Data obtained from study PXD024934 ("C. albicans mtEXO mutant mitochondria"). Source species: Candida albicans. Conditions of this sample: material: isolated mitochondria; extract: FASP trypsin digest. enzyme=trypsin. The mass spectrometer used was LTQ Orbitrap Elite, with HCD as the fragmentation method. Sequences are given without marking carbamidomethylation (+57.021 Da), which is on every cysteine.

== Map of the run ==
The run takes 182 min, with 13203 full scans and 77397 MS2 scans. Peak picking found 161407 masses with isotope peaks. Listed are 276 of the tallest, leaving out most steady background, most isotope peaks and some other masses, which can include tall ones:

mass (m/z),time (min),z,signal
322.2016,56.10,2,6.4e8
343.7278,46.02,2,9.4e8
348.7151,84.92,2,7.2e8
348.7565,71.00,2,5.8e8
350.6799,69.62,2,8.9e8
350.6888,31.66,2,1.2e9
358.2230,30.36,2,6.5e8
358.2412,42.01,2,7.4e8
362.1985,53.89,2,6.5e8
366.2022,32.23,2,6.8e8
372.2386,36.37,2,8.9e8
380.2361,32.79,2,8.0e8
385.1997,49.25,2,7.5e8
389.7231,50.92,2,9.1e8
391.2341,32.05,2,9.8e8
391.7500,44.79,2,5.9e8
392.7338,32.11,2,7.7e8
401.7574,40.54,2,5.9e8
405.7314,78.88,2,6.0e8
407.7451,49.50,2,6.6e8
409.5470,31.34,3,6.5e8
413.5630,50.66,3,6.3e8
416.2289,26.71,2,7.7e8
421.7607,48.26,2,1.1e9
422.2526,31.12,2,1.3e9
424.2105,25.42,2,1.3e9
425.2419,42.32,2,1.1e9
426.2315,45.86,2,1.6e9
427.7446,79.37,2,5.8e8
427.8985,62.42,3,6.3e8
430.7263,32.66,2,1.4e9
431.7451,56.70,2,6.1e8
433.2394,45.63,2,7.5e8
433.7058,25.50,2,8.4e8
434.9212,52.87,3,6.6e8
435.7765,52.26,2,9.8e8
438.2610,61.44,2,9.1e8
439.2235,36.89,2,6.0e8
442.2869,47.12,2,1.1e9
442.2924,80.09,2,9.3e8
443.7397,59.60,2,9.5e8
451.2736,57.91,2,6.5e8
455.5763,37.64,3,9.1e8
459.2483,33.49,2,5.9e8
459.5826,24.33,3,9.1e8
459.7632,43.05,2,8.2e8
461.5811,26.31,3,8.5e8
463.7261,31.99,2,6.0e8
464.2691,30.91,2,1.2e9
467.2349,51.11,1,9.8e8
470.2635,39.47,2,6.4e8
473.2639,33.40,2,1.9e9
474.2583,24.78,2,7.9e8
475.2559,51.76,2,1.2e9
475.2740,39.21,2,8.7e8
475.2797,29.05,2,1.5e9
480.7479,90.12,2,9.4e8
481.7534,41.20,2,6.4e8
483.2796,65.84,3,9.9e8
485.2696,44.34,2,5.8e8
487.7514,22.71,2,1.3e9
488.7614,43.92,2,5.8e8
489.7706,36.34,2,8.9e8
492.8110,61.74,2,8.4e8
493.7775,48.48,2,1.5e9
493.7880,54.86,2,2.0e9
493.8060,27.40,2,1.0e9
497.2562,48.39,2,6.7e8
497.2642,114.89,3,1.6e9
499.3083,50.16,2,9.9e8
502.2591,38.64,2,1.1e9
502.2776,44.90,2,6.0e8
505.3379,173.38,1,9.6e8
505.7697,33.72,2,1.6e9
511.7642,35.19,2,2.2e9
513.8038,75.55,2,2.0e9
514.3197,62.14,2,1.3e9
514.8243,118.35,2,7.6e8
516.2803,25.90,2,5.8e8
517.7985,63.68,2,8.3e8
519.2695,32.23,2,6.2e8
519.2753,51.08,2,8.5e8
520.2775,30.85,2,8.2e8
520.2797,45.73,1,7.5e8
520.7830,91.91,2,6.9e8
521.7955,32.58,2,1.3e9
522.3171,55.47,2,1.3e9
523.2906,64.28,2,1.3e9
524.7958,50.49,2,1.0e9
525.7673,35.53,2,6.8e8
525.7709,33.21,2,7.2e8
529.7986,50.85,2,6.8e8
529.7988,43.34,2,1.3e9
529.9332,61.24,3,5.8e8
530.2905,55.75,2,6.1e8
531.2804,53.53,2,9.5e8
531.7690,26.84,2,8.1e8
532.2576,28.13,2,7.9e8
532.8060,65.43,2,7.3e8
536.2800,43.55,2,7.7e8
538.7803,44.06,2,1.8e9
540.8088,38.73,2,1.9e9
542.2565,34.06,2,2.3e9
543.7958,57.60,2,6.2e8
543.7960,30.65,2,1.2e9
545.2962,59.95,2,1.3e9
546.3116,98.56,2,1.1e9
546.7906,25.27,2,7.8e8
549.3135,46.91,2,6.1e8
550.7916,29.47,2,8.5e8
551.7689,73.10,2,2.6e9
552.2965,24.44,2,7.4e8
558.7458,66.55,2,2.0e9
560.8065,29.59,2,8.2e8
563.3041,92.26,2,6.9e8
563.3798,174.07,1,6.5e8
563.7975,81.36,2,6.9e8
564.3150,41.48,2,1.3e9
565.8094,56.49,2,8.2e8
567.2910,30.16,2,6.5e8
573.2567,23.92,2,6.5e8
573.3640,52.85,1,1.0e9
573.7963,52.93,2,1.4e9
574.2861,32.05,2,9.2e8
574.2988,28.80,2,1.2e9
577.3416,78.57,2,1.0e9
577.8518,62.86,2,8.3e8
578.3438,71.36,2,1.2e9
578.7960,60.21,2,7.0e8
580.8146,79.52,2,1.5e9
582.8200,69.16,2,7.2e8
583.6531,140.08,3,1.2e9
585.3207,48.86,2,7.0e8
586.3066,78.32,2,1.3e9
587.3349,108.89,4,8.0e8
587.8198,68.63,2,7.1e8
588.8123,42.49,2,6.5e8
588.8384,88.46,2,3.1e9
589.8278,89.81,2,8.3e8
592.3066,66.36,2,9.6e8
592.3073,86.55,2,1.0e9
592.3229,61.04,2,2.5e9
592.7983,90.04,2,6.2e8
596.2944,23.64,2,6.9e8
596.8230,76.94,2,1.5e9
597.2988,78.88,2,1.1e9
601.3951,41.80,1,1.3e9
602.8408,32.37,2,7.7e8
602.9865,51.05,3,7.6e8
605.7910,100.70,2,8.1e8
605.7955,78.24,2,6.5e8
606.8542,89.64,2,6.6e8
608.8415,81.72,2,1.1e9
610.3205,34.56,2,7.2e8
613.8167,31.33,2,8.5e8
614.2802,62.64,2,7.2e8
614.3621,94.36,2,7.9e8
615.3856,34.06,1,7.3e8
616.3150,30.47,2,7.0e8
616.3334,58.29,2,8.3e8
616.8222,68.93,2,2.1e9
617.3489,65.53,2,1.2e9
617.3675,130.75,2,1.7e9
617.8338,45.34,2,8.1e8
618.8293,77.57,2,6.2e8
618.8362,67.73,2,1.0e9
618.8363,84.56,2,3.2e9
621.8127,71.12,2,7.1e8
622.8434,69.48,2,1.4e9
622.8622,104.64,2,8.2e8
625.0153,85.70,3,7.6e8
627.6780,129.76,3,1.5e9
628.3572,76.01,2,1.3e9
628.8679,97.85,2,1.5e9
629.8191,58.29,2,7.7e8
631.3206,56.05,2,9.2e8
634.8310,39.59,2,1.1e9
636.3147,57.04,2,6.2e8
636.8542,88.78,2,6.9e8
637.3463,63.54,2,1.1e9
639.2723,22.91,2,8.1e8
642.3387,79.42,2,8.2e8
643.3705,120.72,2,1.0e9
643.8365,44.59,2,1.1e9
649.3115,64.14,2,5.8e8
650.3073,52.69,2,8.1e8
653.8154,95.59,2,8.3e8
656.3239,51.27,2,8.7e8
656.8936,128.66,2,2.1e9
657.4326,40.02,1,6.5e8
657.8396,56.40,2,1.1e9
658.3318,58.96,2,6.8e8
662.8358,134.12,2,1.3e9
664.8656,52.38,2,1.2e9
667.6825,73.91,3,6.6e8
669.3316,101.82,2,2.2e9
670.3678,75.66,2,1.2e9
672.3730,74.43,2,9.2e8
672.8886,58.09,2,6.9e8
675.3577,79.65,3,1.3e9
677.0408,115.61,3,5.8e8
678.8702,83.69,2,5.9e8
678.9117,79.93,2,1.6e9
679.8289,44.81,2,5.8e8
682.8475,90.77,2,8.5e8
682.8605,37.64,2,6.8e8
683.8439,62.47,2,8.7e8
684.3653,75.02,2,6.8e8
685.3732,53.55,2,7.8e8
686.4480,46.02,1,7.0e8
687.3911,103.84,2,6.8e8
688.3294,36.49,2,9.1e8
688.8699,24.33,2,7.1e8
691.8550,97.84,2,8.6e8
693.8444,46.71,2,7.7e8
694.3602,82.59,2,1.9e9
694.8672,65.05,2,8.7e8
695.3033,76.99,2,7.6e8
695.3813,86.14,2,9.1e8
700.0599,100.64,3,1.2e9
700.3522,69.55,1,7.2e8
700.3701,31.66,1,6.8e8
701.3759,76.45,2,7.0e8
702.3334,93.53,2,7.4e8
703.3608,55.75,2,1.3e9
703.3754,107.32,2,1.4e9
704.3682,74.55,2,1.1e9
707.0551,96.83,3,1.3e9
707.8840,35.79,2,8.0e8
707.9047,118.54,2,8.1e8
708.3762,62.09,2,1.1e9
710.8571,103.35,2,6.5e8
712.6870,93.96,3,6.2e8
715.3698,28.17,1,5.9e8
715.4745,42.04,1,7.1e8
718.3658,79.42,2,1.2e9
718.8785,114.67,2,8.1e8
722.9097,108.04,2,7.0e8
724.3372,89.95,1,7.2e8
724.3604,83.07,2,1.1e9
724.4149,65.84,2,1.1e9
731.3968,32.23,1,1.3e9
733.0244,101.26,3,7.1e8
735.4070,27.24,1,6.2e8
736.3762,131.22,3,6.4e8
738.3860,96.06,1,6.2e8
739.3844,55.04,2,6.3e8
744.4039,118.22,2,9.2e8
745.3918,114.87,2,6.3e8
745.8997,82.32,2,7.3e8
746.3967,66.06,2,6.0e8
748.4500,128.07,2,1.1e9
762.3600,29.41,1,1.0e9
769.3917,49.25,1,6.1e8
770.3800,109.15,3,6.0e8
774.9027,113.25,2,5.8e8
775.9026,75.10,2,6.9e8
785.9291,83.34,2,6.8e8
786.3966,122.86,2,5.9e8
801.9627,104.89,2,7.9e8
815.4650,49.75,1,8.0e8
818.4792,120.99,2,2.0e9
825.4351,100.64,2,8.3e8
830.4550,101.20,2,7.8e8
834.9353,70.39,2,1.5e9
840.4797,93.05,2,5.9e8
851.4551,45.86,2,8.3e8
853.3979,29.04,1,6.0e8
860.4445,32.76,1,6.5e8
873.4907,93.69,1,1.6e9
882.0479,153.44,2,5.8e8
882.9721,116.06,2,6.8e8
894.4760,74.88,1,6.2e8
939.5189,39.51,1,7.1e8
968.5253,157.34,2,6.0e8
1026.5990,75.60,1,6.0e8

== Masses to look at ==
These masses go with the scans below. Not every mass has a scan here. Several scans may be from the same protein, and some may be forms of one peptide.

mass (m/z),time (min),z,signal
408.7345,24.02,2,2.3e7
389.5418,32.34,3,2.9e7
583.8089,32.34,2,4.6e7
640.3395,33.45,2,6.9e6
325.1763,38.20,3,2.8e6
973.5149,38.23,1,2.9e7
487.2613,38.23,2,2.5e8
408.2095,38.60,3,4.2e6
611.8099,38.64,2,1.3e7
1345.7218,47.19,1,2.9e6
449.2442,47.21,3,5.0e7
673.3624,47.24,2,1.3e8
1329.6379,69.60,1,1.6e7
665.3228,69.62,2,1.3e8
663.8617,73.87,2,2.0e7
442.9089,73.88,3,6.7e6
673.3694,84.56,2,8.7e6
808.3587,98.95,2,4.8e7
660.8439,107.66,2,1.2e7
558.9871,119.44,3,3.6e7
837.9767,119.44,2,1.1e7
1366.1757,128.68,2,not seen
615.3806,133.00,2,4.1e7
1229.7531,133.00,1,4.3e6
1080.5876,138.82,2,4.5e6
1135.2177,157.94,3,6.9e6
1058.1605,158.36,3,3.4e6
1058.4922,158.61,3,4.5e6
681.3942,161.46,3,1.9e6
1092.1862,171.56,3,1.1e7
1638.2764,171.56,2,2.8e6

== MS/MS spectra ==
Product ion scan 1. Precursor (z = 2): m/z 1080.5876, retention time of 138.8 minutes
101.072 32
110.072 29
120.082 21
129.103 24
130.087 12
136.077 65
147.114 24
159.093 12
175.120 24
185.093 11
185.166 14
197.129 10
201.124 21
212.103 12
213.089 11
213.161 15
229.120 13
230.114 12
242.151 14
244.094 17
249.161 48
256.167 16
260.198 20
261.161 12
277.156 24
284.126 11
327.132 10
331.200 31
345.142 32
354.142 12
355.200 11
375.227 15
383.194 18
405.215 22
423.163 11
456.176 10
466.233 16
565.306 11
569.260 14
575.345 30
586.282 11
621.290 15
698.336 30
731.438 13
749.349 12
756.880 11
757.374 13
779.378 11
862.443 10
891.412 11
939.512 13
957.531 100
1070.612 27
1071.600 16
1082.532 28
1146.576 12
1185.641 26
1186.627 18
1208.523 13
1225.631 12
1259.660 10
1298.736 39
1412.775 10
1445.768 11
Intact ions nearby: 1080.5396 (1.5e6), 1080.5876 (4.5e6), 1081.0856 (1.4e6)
Candidate sequences:
#1 YIQTDQILDIPEGVTVDIK - fairly confident
From: Large ribosomal subunit protein uL6 (RPL9B, Q5AEN2)
Ion assignments: 101.072: Q immonium; 129.103: y(1)-H2O; 130.087: y(1)-NH3; 136.077: Y immonium; 147.114: y(1); 201.124: internal VT; 212.103: internal QT-H2O; 229.120: internal LD; 230.114: internal QT; 242.151: internal IQ; 244.094: internal DQ; 249.161: a(2); 260.198: y(2); 277.156: b(2); 284.126: internal PEG; 327.132: internal QTD-H2O; 345.142: internal QTD; 375.227: y(3); 383.194: internal PEGV; 405.215: b(3); 575.345: y(5); 621.290: b(5); 731.438: y(7); 749.349: b(6); 862.443: b(7); 939.512: y(9)-H2O; 957.531: y(9); 1070.612: y(10); 1185.641: y(11); 1298.736: y(12)

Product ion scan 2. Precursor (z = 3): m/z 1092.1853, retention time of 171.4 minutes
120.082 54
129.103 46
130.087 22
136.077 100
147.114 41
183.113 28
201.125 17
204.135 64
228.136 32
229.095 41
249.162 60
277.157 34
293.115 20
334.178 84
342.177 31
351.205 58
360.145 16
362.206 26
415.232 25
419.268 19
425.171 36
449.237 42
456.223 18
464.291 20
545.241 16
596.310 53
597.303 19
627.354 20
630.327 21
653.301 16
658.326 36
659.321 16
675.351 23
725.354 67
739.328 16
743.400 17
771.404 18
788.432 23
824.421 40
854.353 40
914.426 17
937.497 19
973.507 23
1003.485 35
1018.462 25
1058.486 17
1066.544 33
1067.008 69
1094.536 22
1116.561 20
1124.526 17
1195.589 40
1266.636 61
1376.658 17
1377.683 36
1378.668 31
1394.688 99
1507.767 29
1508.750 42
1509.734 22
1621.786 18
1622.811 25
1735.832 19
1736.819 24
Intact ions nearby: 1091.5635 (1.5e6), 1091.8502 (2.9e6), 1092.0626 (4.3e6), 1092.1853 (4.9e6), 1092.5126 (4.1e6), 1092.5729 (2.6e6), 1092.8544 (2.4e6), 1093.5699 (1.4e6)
Candidate sequences:
#1 VTEELNNNLNPPDDSLNDYLNFDYLFGK with an M+1 precursor - fairly confident
From: Meiotic sister chromatid recombination protein 1 (CAALFM_CR09140CA, A0A1D8PTW2)
Ion assignments: 120.082: F immonium; 129.103: y(1)-H2O; 130.087: y(1)-NH3; 136.077: Y immonium; 147.114: y(1); 183.113: b(2)-H2O; 201.125: b(2); 204.135: y(2); 228.136: internal LN; 229.095: internal NN; 249.162: internal YL-CO; 277.157: internal YL; 334.178: y(3)-NH3; 342.177: internal LNN; 351.205: y(3); 360.145: internal TEE; 425.171: internal PPDD; 456.223: internal LNNN; 464.291: y(4); 627.354: y(5); 725.354: y(6)-NH3; 914.426: b(8); 1003.485: y(8); 1018.462: y(17)++; 1058.486: y(18)-NH3++; 1067.008: y(18)++; 1124.526: b(10)-NH3; 1376.658: y(11)-H2O; 1394.688: y(11); 1621.786: y(13)

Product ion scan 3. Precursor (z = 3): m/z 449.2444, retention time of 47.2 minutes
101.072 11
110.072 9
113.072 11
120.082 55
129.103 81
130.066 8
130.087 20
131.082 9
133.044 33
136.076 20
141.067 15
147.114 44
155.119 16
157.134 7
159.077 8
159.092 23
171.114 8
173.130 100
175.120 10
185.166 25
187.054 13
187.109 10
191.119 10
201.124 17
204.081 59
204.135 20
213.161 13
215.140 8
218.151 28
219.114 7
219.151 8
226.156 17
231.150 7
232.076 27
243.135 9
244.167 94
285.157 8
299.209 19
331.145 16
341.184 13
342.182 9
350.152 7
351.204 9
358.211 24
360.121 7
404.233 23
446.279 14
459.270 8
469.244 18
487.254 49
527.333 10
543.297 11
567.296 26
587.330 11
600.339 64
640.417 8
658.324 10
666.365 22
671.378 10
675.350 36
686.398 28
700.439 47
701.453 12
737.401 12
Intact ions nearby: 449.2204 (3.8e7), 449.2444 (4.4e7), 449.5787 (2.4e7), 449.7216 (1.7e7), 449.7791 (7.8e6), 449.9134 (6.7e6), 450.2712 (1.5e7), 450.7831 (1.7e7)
Candidate sequences:
#1 KVAFNDALENPK - confident
From: Meiotic sister chromatid recombination protein 1 (CAALFM_CR09140CA, A0A1D8PTW2)
Ion assignments: 120.082: F immonium; 129.103: y(1)-H2O; 130.087: y(1)-NH3; 147.114: y(1); 226.156: y(2)-H2O; 244.167: y(2); 299.209: b(3); 341.184: y(3)-NH3; 358.211: y(3); 446.279: b(4); 469.244: y(4)-H2O; 487.254: y(4); 543.297: b(5)-NH3; 600.339: y(5); 658.324: b(6)-NH3; 671.378: y(6); 675.350: b(6)

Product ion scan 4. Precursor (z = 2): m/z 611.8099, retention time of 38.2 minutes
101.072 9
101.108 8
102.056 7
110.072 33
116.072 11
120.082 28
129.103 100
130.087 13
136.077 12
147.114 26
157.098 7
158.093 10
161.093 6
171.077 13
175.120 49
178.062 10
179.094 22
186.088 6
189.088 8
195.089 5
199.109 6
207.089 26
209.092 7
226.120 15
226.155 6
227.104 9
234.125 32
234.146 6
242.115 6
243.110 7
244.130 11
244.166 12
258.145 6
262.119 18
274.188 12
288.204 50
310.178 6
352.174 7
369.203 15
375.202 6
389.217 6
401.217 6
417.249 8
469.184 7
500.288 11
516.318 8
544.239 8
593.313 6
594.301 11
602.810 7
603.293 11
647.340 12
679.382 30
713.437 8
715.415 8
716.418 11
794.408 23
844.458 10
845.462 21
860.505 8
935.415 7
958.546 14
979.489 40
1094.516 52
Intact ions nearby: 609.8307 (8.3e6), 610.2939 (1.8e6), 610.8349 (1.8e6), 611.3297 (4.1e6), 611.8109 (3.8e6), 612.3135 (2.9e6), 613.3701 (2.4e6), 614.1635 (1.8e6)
Candidate sequences:
#1 KDGQDYVEIR - confident
From: Large ribosomal subunit protein uL6 (RPL9B, Q5AEN2)
Ion assignments: 101.072: Q immonium; 101.108: a(1); 102.056: E immonium; 136.077: Y immonium; 158.093: y(1)-NH3; 175.120: y(1); 226.120: b(2)-H2O; 227.104: b(2)-NH3; 244.130: b(2); 288.204: y(2); 417.249: y(3); 516.318: y(4); 544.239: b(5); 602.810: p-H2O++; 603.293: p-NH3++; 679.382: y(5); 794.408: y(6); 935.415: b(8); 979.489: y(8); 1094.516: y(9)

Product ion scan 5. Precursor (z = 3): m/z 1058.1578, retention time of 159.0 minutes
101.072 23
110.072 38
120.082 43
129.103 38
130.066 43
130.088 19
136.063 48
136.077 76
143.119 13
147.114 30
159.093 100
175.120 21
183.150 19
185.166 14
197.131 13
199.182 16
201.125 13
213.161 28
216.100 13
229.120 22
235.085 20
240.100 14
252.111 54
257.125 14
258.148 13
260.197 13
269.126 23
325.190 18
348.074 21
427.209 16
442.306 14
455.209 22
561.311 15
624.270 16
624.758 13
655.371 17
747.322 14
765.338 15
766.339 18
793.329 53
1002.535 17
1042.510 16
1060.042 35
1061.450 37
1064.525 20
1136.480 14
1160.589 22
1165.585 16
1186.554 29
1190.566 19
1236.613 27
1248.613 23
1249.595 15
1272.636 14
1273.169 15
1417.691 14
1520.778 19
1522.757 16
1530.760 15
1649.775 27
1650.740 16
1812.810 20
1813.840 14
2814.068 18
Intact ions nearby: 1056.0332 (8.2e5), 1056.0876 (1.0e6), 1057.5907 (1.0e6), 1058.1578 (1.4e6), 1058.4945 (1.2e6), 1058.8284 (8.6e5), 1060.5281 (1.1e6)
Candidate sequences:
#1 NHGSSFYPGNWLYESWSENDLKDWLK - fairly confident
From: Meiotic sister chromatid recombination protein 1 (CAALFM_CR09140CA, A0A1D8PTW2)
Ion assignments: 110.072: H immonium; 120.082: F immonium; 129.103: y(1)-H2O; 130.088: y(1)-NH3; 136.077: Y immonium; 147.114: y(1); 159.093: W immonium; 235.085: b(2)-NH3; 252.111: b(2); 260.197: y(2); 269.126: internal PGN; 561.311: y(4); 624.270: b(11)++; 765.338: a(7); 793.329: b(7); 1061.450: b(10); 1160.589: y(9); 1190.566: y(19)++; 1649.775: y(13); 1812.810: y(14)

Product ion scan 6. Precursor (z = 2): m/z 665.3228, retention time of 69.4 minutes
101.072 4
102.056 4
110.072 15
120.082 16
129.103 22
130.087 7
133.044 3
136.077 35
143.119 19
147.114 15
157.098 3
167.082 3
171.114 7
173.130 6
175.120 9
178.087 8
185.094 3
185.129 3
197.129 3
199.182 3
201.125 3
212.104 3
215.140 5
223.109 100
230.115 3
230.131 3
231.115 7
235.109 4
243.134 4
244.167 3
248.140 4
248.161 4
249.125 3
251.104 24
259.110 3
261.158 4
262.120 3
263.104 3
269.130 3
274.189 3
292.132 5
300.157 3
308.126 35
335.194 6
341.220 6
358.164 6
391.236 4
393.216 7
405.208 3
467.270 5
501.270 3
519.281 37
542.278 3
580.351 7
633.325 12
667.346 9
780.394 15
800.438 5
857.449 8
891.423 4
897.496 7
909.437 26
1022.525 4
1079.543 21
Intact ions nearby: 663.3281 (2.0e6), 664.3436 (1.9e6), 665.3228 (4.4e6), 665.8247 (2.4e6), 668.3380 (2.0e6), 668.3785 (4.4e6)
Candidate sequences:
#1 SYGIEFNPSSTK - confident
From: Meiotic sister chromatid recombination protein 1 (CAALFM_CR09140CA, A0A1D8PTW2)
Ion assignments: 102.056: E immonium; 120.082: F immonium; 129.103: y(1)-H2O; 130.087: y(1)-NH3; 136.077: Y immonium; 143.119: internal GI-CO; 147.114: y(1); 157.098: internal PS-CO; 167.082: internal PS-H2O; 171.114: internal GI; 185.094: internal PS; 212.104: internal NP; 215.140: internal IE-CO; 223.109: a(2); 243.134: internal IE; 248.161: y(2); 251.104: b(2); 262.120: internal FN; 300.157: internal GIE; 308.126: b(3); 335.194: y(3); 501.270: y(5)-H2O; 519.281: y(5); 633.325: y(6); 780.394: y(7); 891.423: y(8)-H2O; 909.437: y(8); 1022.525: y(9); 1079.543: y(10)

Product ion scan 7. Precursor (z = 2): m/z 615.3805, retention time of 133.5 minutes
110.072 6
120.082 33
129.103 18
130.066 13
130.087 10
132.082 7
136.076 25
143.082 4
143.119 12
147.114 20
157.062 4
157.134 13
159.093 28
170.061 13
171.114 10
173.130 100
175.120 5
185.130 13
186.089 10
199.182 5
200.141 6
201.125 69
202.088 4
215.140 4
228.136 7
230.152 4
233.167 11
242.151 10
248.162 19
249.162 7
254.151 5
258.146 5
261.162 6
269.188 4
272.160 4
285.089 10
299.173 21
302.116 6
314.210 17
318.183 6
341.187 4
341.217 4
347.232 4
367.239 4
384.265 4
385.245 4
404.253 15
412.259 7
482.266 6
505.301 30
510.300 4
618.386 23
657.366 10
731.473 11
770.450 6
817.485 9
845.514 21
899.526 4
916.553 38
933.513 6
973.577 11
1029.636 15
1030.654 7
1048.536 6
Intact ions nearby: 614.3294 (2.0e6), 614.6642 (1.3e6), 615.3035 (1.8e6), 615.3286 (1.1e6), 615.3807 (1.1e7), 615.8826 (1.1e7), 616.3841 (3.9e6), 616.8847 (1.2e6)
Candidate sequences:
#1 SLIANLITGVTK - confident
From: Large ribosomal subunit protein uL6 (RPL9B, Q5AEN2)
Ion assignments: 129.103: y(1)-H2O; 130.087: y(1)-NH3; 147.114: y(1); 157.134: internal IA-CO; 173.130: a(2); 185.130: internal IA; 186.089: internal AN; 200.141: internal NL-CO; 201.125: b(2); 215.140: internal IT; 228.136: internal NL; 230.152: y(2)-H2O; 248.162: y(2); 254.151: internal ITG-H2O; 258.146: internal TGV; 272.160: internal ITG; 299.173: internal IAN; 314.210: b(3); 347.232: y(3); 367.239: b(4)-H2O; 385.245: b(4); 404.253: y(4); 412.259: internal LIAN; 482.266: b(5)-NH3; 505.301: y(5); 618.386: y(6); 731.473: y(7); 845.514: y(8); 899.526: y(9)-NH3; 916.553: y(9); 1029.636: y(10)

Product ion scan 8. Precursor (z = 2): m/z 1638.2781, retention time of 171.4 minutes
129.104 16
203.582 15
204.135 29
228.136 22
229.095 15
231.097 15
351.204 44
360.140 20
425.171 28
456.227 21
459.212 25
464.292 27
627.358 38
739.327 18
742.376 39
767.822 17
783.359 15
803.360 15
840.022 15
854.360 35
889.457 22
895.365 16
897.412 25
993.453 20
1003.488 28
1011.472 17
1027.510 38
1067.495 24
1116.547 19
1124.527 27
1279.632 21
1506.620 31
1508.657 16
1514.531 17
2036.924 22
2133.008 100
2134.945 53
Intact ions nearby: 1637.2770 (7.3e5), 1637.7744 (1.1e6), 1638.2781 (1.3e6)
Candidate sequences:
#1 VTEELNNNLNPPDDSLNDYLNFDYLFGK with an M+2 precursor - fairly confident
From: Meiotic sister chromatid recombination protein 1 (CAALFM_CR09140CA, A0A1D8PTW2)
Ion assignments: 129.104: y(1)-H2O; 204.135: y(2); 228.136: internal LN; 229.095: internal NN; 231.097: internal TE; 351.204: y(3); 360.140: internal TEE; 425.171: internal PPDD; 459.212: b(4); 464.292: y(4); 627.358: y(5); 742.376: y(6); 783.359: b(7)-NH3; 889.457: y(7); 897.412: b(8)-NH3; 1003.488: y(8); 1027.510: b(9); 1124.527: b(10)-NH3; 1279.632: y(10); 2133.008: y(18)

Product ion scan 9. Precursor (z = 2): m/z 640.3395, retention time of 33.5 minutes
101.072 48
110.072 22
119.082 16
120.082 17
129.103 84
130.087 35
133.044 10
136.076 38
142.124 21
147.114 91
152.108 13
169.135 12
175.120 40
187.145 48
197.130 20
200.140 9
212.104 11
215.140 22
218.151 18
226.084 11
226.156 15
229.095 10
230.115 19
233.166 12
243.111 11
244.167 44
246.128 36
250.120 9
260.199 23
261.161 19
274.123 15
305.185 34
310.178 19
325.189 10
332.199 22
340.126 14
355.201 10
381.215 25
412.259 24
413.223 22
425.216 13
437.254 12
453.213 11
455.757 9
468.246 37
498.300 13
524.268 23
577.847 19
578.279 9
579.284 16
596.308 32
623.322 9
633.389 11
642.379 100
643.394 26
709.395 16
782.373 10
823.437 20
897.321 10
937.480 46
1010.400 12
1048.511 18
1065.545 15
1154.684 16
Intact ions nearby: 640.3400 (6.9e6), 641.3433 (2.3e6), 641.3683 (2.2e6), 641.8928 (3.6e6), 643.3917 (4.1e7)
Candidate sequences:
#1 LTQNNIQYSAK - confident
From: Meiotic sister chromatid recombination protein 1 (CAALFM_CR09140CA, A0A1D8PTW2)
Ion assignments: 101.072: Q immonium; 129.103: y(1)-H2O; 130.087: y(1)-NH3; 136.076: Y immonium; 147.114: y(1); 187.145: a(2); 197.130: b(2)-H2O; 200.140: y(2)-H2O; 215.140: b(2); 218.151: y(2); 305.185: y(3); 325.189: b(3)-H2O; 355.201: y(6)++; 468.246: y(4); 524.268: y(9)-H2O++; 579.284: y(5)-NH3; 596.308: y(5); 709.395: y(6); 823.437: y(7); 937.480: y(8); 1048.511: y(9)-NH3; 1065.545: y(9)

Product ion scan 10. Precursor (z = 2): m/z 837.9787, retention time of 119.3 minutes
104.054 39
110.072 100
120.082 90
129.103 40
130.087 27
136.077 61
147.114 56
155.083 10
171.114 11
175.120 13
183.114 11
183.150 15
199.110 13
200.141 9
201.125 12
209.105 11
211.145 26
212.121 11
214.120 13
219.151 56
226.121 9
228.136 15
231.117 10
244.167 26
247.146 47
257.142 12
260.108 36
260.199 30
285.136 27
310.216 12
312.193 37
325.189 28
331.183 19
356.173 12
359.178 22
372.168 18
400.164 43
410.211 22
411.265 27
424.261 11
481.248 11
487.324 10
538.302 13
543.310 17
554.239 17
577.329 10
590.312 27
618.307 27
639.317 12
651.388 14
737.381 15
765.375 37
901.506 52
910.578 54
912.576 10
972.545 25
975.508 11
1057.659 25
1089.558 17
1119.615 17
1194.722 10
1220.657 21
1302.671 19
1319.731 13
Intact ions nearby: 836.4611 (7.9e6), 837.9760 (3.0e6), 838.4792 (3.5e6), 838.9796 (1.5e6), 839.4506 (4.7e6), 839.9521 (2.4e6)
Candidate sequences:
#1 FVYAHFPINVNIIK - confident
From: Large ribosomal subunit protein uL6 (RPL9B, Q5AEN2)
Ion assignments: 110.072: H immonium; 120.082: F immonium; 129.103: y(1)-H2O; 130.087: y(1)-NH3; 136.077: Y immonium; 147.114: y(1); 183.150: internal PI-CO; 200.141: internal IN-CO; 209.105: internal AH; 211.145: internal PI; 214.120: internal NV; 219.151: a(2); 228.136: internal IN; 247.146: b(2); 257.142: internal HF-CO; 260.199: y(2); 285.136: internal HF; 325.189: internal PIN; 356.173: internal AHF; 372.168: internal YAH; 410.211: b(3); 424.261: internal PINV; 481.248: b(4); 487.324: y(4); 538.302: internal PINVN; 590.312: a(5); 618.307: b(5); 651.388: internal PINVNI; 737.381: a(6); 765.375: b(6); 910.578: y(8); 975.508: b(8); 1089.558: b(9); 1302.671: b(11)

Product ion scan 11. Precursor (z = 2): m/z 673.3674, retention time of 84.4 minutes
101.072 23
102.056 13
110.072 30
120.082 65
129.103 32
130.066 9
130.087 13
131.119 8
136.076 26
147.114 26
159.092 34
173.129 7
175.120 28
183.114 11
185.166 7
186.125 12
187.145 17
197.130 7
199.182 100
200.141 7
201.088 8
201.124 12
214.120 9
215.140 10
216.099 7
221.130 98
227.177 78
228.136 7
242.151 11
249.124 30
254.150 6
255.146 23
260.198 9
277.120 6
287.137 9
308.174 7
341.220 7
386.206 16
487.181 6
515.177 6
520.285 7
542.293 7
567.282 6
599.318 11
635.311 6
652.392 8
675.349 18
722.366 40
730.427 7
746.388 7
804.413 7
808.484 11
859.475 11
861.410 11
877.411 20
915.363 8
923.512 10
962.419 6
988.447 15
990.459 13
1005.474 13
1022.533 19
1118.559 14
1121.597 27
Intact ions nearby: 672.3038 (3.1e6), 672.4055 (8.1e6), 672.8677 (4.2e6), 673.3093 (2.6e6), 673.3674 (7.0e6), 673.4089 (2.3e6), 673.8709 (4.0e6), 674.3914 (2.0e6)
Candidate sequences:
#1 KVAFNDALENPK - leaning
From: Meiotic sister chromatid recombination protein 1 (CAALFM_CR09140CA, A0A1D8PTW2), if the peptide is right
Ion assignments: 102.056: E immonium; 120.082: F immonium; 129.103: y(1)-H2O; 130.087: y(1)-NH3; 147.114: y(1); 675.349: b(6); 746.388: b(7); 859.475: b(8); 1118.559: y(10)

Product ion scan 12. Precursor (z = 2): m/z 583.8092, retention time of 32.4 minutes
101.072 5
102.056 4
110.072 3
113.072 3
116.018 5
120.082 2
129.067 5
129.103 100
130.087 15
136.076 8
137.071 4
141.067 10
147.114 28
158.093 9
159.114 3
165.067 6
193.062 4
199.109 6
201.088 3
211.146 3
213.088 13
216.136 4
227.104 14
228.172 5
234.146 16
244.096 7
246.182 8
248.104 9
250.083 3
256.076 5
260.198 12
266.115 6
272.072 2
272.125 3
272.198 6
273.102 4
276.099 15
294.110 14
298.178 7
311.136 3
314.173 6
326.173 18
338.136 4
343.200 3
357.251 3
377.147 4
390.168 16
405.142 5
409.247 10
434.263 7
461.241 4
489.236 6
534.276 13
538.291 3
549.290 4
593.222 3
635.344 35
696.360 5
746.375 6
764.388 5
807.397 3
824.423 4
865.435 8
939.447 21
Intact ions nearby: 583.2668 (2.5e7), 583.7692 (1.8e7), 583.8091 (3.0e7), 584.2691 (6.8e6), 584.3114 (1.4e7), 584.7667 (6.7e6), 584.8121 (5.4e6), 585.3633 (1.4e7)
Candidate sequences:
#1 VKDQFDSISK - confident
From: Meiotic sister chromatid recombination protein 1 (CAALFM_CR09140CA, A0A1D8PTW2)
Ion assignments: 101.072: Q immonium; 120.082: F immonium; 129.103: y(1)-H2O; 130.087: y(1)-NH3; 147.114: y(1); 211.146: b(2)-NH3; 216.136: y(2)-H2O; 228.172: b(2); 234.146: y(2); 326.173: b(3)-NH3; 343.200: b(3); 434.263: y(4); 534.276: y(9)++; 549.290: y(5); 696.360: y(6); 807.397: y(7)-NH3; 824.423: y(7); 939.447: y(8)

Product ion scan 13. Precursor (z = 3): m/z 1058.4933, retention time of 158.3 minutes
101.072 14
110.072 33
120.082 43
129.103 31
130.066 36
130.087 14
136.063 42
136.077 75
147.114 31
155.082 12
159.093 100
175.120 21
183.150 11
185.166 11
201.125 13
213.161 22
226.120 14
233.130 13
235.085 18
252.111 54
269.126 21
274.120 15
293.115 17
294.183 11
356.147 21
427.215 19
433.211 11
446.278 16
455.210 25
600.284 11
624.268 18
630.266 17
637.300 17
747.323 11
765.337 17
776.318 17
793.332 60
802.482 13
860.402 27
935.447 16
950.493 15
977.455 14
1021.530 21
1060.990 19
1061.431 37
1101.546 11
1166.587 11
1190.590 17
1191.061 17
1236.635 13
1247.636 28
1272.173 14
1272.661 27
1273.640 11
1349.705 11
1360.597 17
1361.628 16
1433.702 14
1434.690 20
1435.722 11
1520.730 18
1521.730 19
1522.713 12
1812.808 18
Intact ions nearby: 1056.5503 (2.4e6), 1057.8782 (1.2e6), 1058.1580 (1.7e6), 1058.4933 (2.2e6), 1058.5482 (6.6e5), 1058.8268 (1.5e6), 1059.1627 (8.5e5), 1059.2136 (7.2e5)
Candidate sequences:
#1 NHGSSFYPGNWLYESWSENDLKDWLK with an M+1 precursor - fairly confident
From: Meiotic sister chromatid recombination protein 1 (CAALFM_CR09140CA, A0A1D8PTW2)
Ion assignments: 110.072: H immonium; 120.082: F immonium; 129.103: y(1)-H2O; 130.087: y(1)-NH3; 136.077: Y immonium; 147.114: y(1); 155.082: internal PG; 159.093: W immonium; 235.085: b(2)-NH3; 252.111: b(2); 269.126: internal PGN; 274.120: internal SW; 293.115: internal YE; 446.278: y(3); 624.268: b(11)++; 630.266: b(6); 765.337: a(7); 793.332: b(7); 802.482: y(6); 1061.431: b(10); 1247.636: y(10); 1360.597: b(12); 1433.702: y(11); 1520.730: y(12); 1521.730: y(12) 13C; 1812.808: y(14)

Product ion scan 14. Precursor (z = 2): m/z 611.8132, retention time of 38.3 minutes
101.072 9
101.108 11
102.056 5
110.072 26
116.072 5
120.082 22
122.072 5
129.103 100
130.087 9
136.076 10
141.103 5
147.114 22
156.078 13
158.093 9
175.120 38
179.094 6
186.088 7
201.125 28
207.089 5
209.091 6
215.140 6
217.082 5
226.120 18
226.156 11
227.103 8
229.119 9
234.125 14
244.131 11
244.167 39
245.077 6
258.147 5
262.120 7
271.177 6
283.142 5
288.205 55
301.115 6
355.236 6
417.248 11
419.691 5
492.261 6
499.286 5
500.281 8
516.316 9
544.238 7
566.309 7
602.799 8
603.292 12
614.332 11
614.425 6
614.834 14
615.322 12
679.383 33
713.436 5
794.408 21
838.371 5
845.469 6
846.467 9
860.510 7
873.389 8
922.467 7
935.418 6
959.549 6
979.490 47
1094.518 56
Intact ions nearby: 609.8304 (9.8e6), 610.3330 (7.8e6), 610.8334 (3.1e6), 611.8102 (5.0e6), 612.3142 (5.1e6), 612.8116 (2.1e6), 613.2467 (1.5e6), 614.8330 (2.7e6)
The same precursor as scan 4 and at about the same time. The peaks in common include that scan's y(1), y(2), y(3), y(4), y(5), y(6), y(8) and y(9).
Candidate sequences:
#1 KDGQDYVEIR - fairly confident
From: Large ribosomal subunit protein uL6 (RPL9B, Q5AEN2)
Ion assignments: 101.072: Q immonium; 101.108: a(1); 102.056: E immonium; 136.076: Y immonium; 158.093: y(1)-NH3; 175.120: y(1); 186.088: internal GQ; 201.125: internal VE-CO; 226.120: b(2)-H2O; 227.103: b(2)-NH3; 229.119: internal VE; 244.131: b(2); 271.177: y(2)-NH3; 283.142: b(3)-H2O; 288.205: y(2); 301.115: internal DGQ; 417.248: y(3); 499.286: y(4)-NH3; 516.316: y(4); 544.238: b(5); 602.799: p-H2O++; 603.292: p-NH3++; 679.383: y(5); 794.408: y(6); 922.467: y(7); 935.418: b(8); 979.490: y(8); 1094.518: y(9)

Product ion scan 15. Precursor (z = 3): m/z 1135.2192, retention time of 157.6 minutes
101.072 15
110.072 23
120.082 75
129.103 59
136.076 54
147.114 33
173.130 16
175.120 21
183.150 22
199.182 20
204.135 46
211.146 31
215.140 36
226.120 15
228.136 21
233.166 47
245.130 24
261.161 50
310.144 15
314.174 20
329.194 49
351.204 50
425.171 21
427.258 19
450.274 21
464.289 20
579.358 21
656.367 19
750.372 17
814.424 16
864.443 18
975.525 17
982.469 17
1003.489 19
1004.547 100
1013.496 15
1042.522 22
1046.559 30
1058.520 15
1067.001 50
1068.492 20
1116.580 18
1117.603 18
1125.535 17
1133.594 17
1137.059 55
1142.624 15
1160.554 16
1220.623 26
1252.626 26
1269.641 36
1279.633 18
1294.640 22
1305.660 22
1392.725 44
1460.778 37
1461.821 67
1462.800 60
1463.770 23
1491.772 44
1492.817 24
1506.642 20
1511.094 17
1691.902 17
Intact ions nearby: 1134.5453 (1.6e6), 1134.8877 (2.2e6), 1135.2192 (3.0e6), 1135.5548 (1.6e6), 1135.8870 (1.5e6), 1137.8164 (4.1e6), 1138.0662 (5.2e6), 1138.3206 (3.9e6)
Candidate sequences:
#1 KVTEELNNNLNPPDDSLNDYLNFDYLFGK with an M+2 precursor - fairly confident
From: Meiotic sister chromatid recombination protein 1 (CAALFM_CR09140CA, A0A1D8PTW2)
Ion assignments: 120.082: F immonium; 129.103: y(1)-H2O; 136.076: Y immonium; 147.114: y(1); 204.135: y(2); 211.146: b(2)-NH3; 310.144: internal PPD; 314.174: y(5)++; 351.204: y(3); 425.171: internal PPDD; 464.289: y(4); 814.424: b(7); 1003.489: y(8); 1042.522: b(9); 1067.001: y(18)++; 1116.580: y(9); 1252.626: b(11)-NH3; 1269.641: b(11); 1279.633: y(10); 1463.770: b(13)

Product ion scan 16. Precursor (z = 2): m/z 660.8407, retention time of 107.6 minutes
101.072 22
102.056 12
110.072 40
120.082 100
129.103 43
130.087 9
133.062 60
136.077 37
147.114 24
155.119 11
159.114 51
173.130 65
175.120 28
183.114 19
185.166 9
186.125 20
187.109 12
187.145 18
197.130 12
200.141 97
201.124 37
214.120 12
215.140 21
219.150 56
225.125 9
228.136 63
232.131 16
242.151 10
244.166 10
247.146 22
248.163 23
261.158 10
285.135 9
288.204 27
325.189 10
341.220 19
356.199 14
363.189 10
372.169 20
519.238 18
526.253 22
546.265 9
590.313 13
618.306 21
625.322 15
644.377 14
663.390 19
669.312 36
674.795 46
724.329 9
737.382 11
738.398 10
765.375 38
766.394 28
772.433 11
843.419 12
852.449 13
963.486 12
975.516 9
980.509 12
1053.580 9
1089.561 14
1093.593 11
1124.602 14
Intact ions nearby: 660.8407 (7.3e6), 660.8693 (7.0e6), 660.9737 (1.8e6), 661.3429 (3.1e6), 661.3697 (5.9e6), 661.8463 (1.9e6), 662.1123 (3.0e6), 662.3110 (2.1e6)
Relative to scan 10, this peptide measures about 354.28 Da lighter. Shared peaks include scan 10's b(2), b(5), b(6), b(8) and b(9).
Candidate sequences:
#1 FVYAHFPINVN - leaning
From: Large ribosomal subunit protein uL6 (RPL9B, Q5AEN2), if the peptide is right
Ion assignments: 110.072: H immonium; 120.082: F immonium; 133.062: y(1); 136.077: Y immonium; 214.120: y(2)-H2O; 219.150: a(2); 232.131: y(2); 247.146: b(2); 325.189: internal PIN; 372.169: internal YAH; 519.238: internal YAHF; 590.313: a(5); 618.306: b(5); 737.382: a(6); 765.375: b(6); 975.516: b(8); 1089.561: b(9)

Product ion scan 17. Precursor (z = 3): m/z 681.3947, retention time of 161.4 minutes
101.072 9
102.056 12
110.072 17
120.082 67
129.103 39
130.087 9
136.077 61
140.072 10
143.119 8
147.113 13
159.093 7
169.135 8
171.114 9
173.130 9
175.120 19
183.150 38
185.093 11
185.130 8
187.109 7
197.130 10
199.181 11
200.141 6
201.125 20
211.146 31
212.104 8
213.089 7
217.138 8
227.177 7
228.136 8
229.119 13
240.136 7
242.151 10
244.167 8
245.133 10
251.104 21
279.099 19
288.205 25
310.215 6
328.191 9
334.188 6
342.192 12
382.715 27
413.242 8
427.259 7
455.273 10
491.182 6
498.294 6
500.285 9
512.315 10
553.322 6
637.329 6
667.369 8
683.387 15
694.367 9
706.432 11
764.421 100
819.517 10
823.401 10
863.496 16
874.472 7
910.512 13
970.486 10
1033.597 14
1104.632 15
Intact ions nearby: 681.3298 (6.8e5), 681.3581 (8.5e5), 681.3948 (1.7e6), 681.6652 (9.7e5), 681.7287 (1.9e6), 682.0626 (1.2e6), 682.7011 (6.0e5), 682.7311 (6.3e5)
Candidate sequences:
#1 GVPIMLLDVAGLVPNAHLGR - fairly confident
From: OBG-type G domain-containing protein (CAALFM_C109810WA, Q5APB9)
Ion assignments: 110.072: H immonium; 129.103: a(2); 175.120: y(1); 228.136: internal VAG; 242.151: internal AGL; 310.215: internal VPI; 328.191: internal LDV; 334.188: y(6)++; 382.715: y(7)++; 455.273: internal PIML; 553.322: y(5); 667.369: y(6); 683.387: internal PIMLLD; 706.432: b(7)-H2O; 764.421: y(7); 863.496: y(8); 1033.597: y(10); 1104.632: y(11)

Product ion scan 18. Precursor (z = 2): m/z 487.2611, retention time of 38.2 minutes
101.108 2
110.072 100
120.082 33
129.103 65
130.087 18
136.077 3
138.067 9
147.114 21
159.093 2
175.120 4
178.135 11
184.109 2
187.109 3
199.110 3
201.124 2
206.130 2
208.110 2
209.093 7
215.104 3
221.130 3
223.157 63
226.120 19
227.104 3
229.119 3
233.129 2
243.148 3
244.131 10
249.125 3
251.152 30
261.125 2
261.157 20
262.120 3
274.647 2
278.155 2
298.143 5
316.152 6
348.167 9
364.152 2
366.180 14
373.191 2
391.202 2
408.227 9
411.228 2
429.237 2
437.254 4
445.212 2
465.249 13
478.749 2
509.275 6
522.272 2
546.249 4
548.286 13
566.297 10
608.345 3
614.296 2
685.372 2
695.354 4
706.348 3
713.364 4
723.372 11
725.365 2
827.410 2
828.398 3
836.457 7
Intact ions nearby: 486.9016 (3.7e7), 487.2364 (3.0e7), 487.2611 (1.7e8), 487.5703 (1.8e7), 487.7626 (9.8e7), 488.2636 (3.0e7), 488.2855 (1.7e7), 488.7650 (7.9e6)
Candidate sequences:
#1 HIDVTFNK - confident
From: Large ribosomal subunit protein uL6 (RPL9B, Q5AEN2)
Ion assignments: 101.108: K immonium; 110.072: H immonium; 120.082: F immonium; 129.103: y(1)-H2O; 130.087: y(1)-NH3; 147.114: y(1); 187.109: internal DV-CO; 201.124: internal VT; 215.104: internal DV; 221.130: internal TF-CO; 223.157: a(2); 229.119: internal ID; 233.129: b(4)++; 243.148: y(2)-H2O; 244.131: y(2)-NH3; 249.125: internal TF; 251.152: b(2); 261.157: y(2); 262.120: internal FN; 274.647: b(5)-H2O++; 298.143: internal DVT-H2O; 316.152: internal DVT; 348.167: b(3)-H2O; 366.180: b(3); 391.202: y(3)-NH3; 408.227: y(3); 429.237: internal IDVT; 437.254: a(4); 465.249: b(4); 478.749: p-NH3++; 509.275: y(4); 548.286: b(5)-H2O; 566.297: b(5); 608.345: y(5); 685.372: a(6); 695.354: b(6)-H2O; 706.348: y(6)-NH3; 713.364: b(6); 723.372: y(6); 827.410: b(7); 836.457: y(7)

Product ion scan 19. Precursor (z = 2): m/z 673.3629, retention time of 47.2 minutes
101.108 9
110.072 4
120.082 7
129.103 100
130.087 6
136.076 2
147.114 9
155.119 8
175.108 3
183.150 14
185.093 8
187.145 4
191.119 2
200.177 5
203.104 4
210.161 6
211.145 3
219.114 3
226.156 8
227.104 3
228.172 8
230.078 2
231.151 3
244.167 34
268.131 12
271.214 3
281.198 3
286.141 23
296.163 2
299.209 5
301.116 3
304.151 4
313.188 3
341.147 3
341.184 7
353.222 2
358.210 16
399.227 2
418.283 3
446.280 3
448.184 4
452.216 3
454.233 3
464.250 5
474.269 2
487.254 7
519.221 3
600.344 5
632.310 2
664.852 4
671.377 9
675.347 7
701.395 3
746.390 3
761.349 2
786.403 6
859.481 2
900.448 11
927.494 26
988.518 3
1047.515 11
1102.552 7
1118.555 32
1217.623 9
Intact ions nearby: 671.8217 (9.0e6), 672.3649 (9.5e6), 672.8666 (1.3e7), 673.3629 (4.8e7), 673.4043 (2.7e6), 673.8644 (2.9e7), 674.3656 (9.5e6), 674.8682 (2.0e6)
The same neutral mass as scan 3, in a different charge state and at about the same time. Shared peaks include that scan's b(4), b(6), y(1), y(2), y(3), y(4), y(5) and y(6).
Candidate sequences:
#1 KVAFNDALENPK - confident
From: Meiotic sister chromatid recombination protein 1 (CAALFM_CR09140CA, A0A1D8PTW2)
Ion assignments: 101.108: a(1); 120.082: F immonium; 129.103: y(1)-H2O; 130.087: y(1)-NH3; 147.114: y(1); 191.119: internal AF-CO; 200.177: a(2); 210.161: b(2)-H2O; 211.145: b(2)-NH3; 219.114: internal AF; 226.156: y(2)-H2O; 228.172: b(2); 230.078: internal ND; 244.167: y(2); 271.214: a(3); 281.198: b(3)-H2O; 299.209: b(3); 301.116: internal NDA; 341.147: internal ENP; 341.184: y(3)-NH3; 358.210: y(3); 418.283: a(4); 446.280: b(4); 448.184: internal AFND; 454.233: internal LENP; 487.254: y(4); 600.344: y(5); 664.852: p-NH3++; 671.377: y(6); 675.347: b(6); 746.390: b(7); 786.403: y(7); 900.448: y(8); 988.518: b(9); 1047.515: y(9); 1102.552: b(10); 1118.555: y(10); 1217.623: y(11)

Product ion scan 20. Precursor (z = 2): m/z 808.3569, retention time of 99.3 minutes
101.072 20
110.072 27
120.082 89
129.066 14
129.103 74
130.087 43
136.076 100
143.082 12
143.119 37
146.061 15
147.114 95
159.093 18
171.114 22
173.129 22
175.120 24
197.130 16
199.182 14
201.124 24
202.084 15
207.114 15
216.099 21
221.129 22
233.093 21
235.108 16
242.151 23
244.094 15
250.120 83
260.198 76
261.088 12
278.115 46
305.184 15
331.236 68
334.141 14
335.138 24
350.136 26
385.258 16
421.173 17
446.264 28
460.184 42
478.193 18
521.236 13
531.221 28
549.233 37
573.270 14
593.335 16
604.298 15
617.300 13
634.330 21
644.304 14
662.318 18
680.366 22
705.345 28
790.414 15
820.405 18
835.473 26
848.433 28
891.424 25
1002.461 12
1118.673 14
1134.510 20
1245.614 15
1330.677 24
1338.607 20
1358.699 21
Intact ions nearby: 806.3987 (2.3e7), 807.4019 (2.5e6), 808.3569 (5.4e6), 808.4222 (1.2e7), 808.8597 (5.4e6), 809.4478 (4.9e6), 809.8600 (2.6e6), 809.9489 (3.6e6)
Candidate sequences:
#1 NYGFDQWTNDDLK - confident
From: Meiotic sister chromatid recombination protein 1 (CAALFM_CR09140CA, A0A1D8PTW2)
Ion assignments: 101.072: Q immonium; 120.082: F immonium; 129.103: y(1)-H2O; 130.087: y(1)-NH3; 136.076: Y immonium; 147.114: y(1); 159.093: W immonium; 250.120: a(2); 260.198: y(2); 261.088: b(2)-NH3; 278.115: b(2); 335.138: b(3); 531.221: internal DQWT; 604.298: y(5); 705.345: y(6); 891.424: y(7); 1002.461: y(8)-NH3; 1134.510: y(9); 1338.607: y(11)

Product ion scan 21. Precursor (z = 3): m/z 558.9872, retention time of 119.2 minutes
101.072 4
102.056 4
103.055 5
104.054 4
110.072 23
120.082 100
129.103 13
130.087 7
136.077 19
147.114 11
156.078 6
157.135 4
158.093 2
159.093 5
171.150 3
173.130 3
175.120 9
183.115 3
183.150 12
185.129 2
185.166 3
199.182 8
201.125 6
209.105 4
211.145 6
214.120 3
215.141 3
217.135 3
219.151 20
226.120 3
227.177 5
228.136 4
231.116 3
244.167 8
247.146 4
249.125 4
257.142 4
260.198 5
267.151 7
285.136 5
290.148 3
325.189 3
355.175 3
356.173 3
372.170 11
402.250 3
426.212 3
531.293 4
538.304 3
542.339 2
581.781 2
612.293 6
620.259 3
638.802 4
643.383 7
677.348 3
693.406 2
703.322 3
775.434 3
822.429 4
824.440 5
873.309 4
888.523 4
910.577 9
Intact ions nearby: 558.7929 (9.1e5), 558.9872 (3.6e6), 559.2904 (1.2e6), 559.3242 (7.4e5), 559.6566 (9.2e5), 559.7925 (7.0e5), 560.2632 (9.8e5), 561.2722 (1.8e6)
Same neutral mass as scan 10, at another charge and at about the same time. Recurring here: scan 10's b(2), y(1), y(2) and y(8).
Candidate sequences:
#1 FVYAHFPINVNIIK - fairly confident
From: Large ribosomal subunit protein uL6 (RPL9B, Q5AEN2)
Ion assignments: 110.072: H immonium; 120.082: F immonium; 129.103: y(1)-H2O; 130.087: y(1)-NH3; 136.077: Y immonium; 147.114: y(1); 183.150: internal PI-CO; 199.182: internal II-CO; 209.105: internal AH; 211.145: internal PI; 214.120: internal NV; 219.151: a(2); 227.177: internal II; 228.136: internal IN; 244.167: y(4)++; 247.146: b(2); 257.142: internal HF-CO; 260.198: y(2); 285.136: internal HF; 325.189: internal PIN; 356.173: internal AHF; 372.170: internal YAH; 538.304: internal PINVN; 910.577: y(8)

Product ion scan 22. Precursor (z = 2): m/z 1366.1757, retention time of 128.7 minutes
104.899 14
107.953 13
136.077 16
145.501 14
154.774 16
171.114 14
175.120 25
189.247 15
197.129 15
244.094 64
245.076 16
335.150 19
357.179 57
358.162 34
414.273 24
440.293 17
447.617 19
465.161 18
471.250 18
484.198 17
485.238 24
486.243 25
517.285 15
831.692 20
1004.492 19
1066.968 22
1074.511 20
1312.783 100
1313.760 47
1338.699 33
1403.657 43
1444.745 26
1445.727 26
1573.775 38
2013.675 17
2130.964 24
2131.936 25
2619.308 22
Candidate sequences:
#1 DELIVSGNSLEAVSQNAADIQQICR with an M+1 precursor - leaning
#2 DELIVSGN[Deamidated]SLEAVSQNAADIQQICR - doubtful
From: Large ribosomal subunit protein uL6 (RPL9B, Q5AEN2)
Ion assignments, taking the likeliest candidate: 175.120: y(1); 245.076: b(2); 335.150: y(2); 358.162: b(3); 471.250: b(4); 1403.657: y(12); 1573.775: y(14)

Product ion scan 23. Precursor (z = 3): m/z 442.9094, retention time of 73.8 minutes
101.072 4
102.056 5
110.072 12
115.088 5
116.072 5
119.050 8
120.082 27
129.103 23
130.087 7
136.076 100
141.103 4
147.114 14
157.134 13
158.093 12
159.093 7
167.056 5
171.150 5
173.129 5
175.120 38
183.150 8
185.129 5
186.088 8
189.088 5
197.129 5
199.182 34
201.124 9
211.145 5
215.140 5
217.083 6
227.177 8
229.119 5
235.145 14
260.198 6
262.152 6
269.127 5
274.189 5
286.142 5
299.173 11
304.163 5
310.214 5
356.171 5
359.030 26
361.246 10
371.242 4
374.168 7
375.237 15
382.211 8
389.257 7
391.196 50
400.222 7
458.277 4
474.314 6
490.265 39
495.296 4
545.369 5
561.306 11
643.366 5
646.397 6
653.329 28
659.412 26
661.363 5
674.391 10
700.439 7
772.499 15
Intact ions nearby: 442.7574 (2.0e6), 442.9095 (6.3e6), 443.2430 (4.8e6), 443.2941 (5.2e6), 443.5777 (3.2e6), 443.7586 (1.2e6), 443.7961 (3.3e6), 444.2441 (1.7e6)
Candidate sequences:
#1 KFLDGIYVSER - confident
From: Large ribosomal subunit protein uL6 (RPL9B, Q5AEN2)
Ion assignments: 102.056: E immonium; 120.082: F immonium; 136.076: Y immonium; 158.093: y(1)-NH3; 175.120: y(1); 189.088: internal SE-CO; 201.124: internal LD-CO; 217.083: internal SE; 229.119: internal LD; 286.142: internal LDG; 304.163: y(2); 371.242: b(3)-H2O; 374.168: y(3)-NH3; 389.257: b(3); 391.196: y(3); 490.265: y(4); 561.306: b(5); 646.397: a(6); 653.329: y(5); 674.391: b(6)

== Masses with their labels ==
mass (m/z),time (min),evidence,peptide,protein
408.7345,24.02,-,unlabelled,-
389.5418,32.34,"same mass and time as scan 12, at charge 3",VKDQFDSISK,Meiotic sister chromatid recombination protein 1 (A0A1D8PTW2)
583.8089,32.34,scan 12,VKDQFDSISK,Meiotic sister chromatid recombination protein 1 (A0A1D8PTW2)
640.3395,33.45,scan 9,LTQNNIQYSAK,Meiotic sister chromatid recombination protein 1 (A0A1D8PTW2)
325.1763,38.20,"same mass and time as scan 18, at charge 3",HIDVTFNK,RPL9B
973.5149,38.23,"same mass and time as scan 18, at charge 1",HIDVTFNK,RPL9B
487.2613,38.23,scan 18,HIDVTFNK,RPL9B
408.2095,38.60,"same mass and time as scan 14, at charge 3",KDGQDYVEIR,RPL9B
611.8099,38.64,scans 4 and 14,KDGQDYVEIR,RPL9B
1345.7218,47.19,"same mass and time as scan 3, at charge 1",KVAFNDALENPK,Meiotic sister chromatid recombination protein 1 (A0A1D8PTW2)
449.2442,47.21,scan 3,KVAFNDALENPK,Meiotic sister chromatid recombination protein 1 (A0A1D8PTW2)
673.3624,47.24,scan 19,KVAFNDALENPK,Meiotic sister chromatid recombination protein 1 (A0A1D8PTW2)
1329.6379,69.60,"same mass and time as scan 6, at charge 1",SYGIEFNPSSTK,Meiotic sister chromatid recombination protein 1 (A0A1D8PTW2)
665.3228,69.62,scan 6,SYGIEFNPSSTK,Meiotic sister chromatid recombination protein 1 (A0A1D8PTW2)
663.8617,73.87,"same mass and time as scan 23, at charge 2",KFLDGIYVSER,RPL9B
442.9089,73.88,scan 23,KFLDGIYVSER,RPL9B
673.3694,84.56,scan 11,KVAFNDALENPK (uncertain),"Meiotic sister chromatid recombination protein 1 (A0A1D8PTW2), if the peptide is right"
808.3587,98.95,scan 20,NYGFDQWTNDDLK,Meiotic sister chromatid recombination protein 1 (A0A1D8PTW2)
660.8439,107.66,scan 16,FVYAHFPINVN (uncertain),"RPL9B, if the peptide is right"
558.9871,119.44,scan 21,FVYAHFPINVNIIK,RPL9B
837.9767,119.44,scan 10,FVYAHFPINVNIIK,RPL9B
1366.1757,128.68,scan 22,DELIVSGNSLEAVSQNAADIQQICR with an M+1 precursor (uncertain),RPL9B
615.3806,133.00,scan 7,SLIANLITGVTK,RPL9B
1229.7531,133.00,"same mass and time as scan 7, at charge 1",SLIANLITGVTK,RPL9B
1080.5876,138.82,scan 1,YIQTDQILDIPEGVTVDIK,RPL9B
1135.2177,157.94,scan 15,KVTEELNNNLNPPDDSLNDYLNFDYLFGK with an M+2 precursor,Meiotic sister chromatid recombination protein 1 (A0A1D8PTW2)
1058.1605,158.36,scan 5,NHGSSFYPGNWLYESWSENDLKDWLK,Meiotic sister chromatid recombination protein 1 (A0A1D8PTW2)
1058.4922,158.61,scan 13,NHGSSFYPGNWLYESWSENDLKDWLK with an M+1 precursor,Meiotic sister chromatid recombination protein 1 (A0A1D8PTW2)
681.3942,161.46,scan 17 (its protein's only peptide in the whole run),GVPIMLLDVAGLVPNAHLGR,OBG-type G domain-containing protein (Q5APB9) (rests on one peptide)
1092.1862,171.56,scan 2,VTEELNNNLNPPDDSLNDYLNFDYLFGK with an M+1 precursor,Meiotic sister chromatid recombination protein 1 (A0A1D8PTW2)
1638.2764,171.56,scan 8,VTEELNNNLNPPDDSLNDYLNFDYLFGK with an M+2 precursor,Meiotic sister chromatid recombination protein 1 (A0A1D8PTW2)

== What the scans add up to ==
- Scans 1, 4, 7, 10, 14, 18, 21, 22 and 23: 7 peptides of Large ribosomal subunit protein uL6 (RPL9B, Q5AEN2). These scans cover residues 3-21, 40-47, 73-84, 92-115, 142-166 and 174-184 of its 191 residues. Scan 16 may belong here too.
- Scans 2, 3, 5, 6, 8, 9, 12, 13, 15, 19 and 20: 8 peptides of Meiotic sister chromatid recombination protein 1 (CAALFM_CR09140CA, A0A1D8PTW2). These scans cover residues 19-31, 38-49, 67-95, 119-129, 139-148 and 150-187 of its 788 residues. Scan 11 may belong here too.